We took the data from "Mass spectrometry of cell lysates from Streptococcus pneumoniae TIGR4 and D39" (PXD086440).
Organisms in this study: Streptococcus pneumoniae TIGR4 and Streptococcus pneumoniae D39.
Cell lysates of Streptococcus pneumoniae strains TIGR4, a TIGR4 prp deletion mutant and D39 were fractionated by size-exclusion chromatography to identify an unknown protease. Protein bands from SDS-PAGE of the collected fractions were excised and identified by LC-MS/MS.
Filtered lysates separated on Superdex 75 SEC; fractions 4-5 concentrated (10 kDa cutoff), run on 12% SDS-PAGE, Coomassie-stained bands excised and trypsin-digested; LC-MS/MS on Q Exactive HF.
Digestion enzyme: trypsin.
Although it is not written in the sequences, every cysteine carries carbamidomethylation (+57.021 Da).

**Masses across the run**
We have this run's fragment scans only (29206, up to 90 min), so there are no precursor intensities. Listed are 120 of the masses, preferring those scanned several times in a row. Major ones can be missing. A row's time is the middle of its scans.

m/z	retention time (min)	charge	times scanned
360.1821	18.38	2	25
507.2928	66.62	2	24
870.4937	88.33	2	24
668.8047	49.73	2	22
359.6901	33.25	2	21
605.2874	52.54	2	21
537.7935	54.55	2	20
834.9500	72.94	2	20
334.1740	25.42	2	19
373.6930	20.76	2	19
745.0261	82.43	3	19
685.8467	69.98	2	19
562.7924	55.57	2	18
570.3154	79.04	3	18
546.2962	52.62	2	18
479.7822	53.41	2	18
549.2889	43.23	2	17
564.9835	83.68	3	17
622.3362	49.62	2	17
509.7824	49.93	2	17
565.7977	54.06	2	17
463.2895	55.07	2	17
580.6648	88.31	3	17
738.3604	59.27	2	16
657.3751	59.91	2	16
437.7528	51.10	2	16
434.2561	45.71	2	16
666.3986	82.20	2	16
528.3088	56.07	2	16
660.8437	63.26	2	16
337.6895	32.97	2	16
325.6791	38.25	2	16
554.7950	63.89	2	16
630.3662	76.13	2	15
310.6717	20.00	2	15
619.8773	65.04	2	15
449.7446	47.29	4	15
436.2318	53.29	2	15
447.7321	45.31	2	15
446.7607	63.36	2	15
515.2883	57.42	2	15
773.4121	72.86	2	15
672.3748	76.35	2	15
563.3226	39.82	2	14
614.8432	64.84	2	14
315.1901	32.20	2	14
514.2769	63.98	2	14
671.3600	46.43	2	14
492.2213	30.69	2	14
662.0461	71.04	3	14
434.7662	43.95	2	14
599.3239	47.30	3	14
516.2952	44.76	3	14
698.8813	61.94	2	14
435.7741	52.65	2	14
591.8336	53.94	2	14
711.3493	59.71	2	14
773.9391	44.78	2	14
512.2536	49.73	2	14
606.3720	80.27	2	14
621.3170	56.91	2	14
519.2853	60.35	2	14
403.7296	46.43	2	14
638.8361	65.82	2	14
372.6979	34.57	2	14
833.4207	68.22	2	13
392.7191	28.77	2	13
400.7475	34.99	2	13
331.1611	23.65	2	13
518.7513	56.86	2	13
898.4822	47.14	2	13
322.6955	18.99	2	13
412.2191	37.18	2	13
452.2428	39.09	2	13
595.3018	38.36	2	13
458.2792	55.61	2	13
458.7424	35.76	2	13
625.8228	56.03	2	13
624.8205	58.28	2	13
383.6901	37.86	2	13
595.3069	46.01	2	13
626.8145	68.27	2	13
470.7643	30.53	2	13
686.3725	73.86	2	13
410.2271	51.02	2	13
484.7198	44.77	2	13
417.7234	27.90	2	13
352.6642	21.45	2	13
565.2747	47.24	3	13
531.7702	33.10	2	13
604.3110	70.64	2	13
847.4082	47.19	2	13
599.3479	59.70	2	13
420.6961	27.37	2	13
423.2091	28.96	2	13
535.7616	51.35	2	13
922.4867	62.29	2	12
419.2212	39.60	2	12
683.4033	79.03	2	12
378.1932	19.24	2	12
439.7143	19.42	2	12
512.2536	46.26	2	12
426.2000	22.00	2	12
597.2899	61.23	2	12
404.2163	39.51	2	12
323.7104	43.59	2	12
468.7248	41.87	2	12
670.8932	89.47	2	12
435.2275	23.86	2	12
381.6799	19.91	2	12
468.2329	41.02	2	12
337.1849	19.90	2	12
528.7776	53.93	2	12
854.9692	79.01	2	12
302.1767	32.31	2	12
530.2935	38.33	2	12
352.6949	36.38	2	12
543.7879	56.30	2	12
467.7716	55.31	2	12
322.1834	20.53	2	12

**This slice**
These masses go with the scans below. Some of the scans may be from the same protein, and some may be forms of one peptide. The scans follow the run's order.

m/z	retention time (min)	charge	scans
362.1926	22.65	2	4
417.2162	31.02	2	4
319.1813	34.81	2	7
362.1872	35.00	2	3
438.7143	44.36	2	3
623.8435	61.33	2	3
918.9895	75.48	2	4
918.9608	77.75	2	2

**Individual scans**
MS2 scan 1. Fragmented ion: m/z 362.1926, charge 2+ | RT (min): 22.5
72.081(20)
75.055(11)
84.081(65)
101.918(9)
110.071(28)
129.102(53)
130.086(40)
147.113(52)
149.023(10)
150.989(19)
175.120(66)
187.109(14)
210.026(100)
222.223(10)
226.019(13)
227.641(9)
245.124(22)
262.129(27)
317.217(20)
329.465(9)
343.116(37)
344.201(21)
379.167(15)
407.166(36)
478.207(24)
Ion assignments:
147.113  y1
317.217  y3
227.641  y4^2+
407.166  b4
478.207  b5
129.102  y1-H2O
130.086  y1-NH3
72.081  imm. V
84.081  imm. K-NH3
110.071  imm. H
Hits:
1. [Gln->pyro-Glu]-QGTHAVK - favoured, 75%

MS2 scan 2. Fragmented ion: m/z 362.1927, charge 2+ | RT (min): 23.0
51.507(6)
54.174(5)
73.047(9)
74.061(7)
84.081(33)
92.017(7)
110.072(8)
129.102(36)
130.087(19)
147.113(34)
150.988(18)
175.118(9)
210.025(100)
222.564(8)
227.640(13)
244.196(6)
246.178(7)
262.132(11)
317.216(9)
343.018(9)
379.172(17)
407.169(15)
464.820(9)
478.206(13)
Ion assignments:
147.113  y1
246.178  y2
317.216  y3
227.640  y4^2+
407.169  b4
478.206  b5
129.102  y1-H2O
130.087  y1-NH3
379.172  a4
74.061  imm. T
84.081  imm. K-NH3
110.072  imm. H
Hits:
1. [Gln->pyro-Glu]-QGTHAVK - probable, 85%

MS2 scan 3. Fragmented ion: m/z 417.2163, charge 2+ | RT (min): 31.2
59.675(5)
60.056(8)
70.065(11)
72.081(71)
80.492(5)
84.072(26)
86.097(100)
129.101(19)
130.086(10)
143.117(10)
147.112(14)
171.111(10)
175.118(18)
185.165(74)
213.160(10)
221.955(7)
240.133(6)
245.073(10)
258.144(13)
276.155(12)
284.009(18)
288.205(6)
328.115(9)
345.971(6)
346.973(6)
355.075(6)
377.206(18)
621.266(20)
Ion assignments:
147.112  y1
276.155  y2
377.206  y3
621.266  y5
213.160  b2
129.101  y1-H2O
130.086  y1-NH3
258.144  y2-H2O
185.165  a2
72.081  imm. V
86.097  imm. L/I
Hits:
1. VIDETEK - probable, 95%

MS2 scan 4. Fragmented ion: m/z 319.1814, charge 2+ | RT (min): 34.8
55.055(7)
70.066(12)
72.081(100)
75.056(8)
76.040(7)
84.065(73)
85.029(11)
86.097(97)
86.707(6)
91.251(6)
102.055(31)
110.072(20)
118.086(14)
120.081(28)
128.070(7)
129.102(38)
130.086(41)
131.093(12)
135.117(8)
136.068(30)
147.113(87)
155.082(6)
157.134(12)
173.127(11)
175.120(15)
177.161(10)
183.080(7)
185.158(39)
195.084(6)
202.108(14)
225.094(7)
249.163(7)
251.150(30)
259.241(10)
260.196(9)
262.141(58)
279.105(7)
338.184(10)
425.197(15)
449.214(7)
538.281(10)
Ion assignments: none
Hits: unknown

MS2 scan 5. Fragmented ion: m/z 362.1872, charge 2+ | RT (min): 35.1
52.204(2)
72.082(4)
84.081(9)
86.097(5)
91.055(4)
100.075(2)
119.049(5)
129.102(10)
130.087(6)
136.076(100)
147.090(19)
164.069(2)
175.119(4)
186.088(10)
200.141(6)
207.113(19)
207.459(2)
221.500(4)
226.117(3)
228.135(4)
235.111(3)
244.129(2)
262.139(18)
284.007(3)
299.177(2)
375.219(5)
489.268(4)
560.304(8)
Ion assignments:
489.268  y5
560.304  y6
235.111  b2
129.102  y1-H2O
130.087  y1-NH3
207.113  a2
84.081  imm. K-NH3
86.097  imm. L/I
136.076  imm. Y
Hits:
1. YALGDGK - favoured, 80%

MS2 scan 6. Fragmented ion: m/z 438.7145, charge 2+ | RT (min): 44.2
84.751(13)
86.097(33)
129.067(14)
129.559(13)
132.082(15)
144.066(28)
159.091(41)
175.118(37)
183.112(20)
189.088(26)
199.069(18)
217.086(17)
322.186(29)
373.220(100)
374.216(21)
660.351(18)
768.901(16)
Ion assignments:
175.118  y1
373.220  y3
660.351  y5
217.086  b2
199.069  b2-H2O
189.088  a2
159.091  imm. W
Hits:
1. DTTWPTR - favoured, 80%

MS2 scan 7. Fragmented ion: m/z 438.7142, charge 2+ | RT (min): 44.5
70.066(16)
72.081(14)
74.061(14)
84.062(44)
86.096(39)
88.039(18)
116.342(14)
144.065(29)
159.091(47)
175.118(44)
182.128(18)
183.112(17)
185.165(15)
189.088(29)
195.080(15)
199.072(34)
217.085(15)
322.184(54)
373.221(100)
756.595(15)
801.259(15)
Ion assignments:
175.118  y1
373.221  y3
217.085  b2
199.072  b2-H2O
88.039  a1
189.088  a2
70.066  imm. P
74.061  imm. T
159.091  imm. W
Hits:
1. DTTWPTR - uncertain, 50%

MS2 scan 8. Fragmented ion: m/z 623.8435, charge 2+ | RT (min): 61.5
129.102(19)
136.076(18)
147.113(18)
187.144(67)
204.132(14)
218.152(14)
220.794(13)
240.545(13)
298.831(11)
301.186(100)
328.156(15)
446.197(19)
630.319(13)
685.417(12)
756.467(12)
Ion assignments:
147.113  y1
204.132  y2
301.186  y3
685.417  y7
756.467  y8
328.156  b4
129.102  a2
136.076  imm. Y
Hits:
1. VGGNYAASLLPGK - secure, 99%

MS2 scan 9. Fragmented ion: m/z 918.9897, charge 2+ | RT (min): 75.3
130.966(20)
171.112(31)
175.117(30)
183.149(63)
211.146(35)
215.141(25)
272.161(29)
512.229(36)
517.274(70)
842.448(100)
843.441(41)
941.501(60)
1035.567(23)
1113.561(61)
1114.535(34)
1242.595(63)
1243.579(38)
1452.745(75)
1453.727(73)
Ion assignments:
175.117  y1
517.274  y4
842.448  y7
941.501  y8
1113.561  y10
1242.595  y11
1452.745  y13
171.112  b2
183.149  int. PI-CO
211.146  int. PI
215.141  int. LT
272.161  int. GLT
Hits:
1. LGLTPIEGDVPIDNLDR - secure, 99%

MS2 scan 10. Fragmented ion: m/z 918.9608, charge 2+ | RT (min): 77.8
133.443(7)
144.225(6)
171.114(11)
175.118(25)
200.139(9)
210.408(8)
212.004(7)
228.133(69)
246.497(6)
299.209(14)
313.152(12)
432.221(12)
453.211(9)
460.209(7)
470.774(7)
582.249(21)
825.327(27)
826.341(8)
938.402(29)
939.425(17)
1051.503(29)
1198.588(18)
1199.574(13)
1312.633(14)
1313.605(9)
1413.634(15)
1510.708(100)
Ion assignments:
175.118  y1
453.211  y3
582.249  y4
825.327  y6
1051.503  y8
1198.588  y9
1312.633  y10
1510.708  y12
228.133  b3
200.139  a3
171.114  int. GL
313.152  int. PTN
Hits:
1. GGLVPTNFLIQDEYDR - secure, 99%

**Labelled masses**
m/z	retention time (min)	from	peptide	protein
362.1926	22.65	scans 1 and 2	[Gln->pyro-Glu]-QGTHAVK	rplD
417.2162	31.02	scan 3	VIDETEK	Methyl-accepting chemotaxis family domain protein (A0A0H2ZLW8)
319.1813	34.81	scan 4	unknown	-
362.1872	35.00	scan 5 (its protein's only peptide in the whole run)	YALGDGK (uncertain)	bcgIA, if the peptide is right (rests on one peptide)
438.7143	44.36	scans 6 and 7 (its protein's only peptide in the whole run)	DTTWPTR (uncertain)	secE, if the peptide is right (rests on one peptide)
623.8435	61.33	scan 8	VGGNYAASLLPGK	ilvE
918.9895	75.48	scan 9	LGLTPIEGDVPIDNLDR	ilvE
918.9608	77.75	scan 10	GGLVPTNFLIQDEYDR	ilvE

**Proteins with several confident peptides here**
- Scans 8, 9 and 10: 3 peptides of Branched-chain-amino-acid aminotransferase (ilvE, A0A0H2ZNB6). These scans cover residues 159-174, 185-197 and 260-276 of its 340 residues.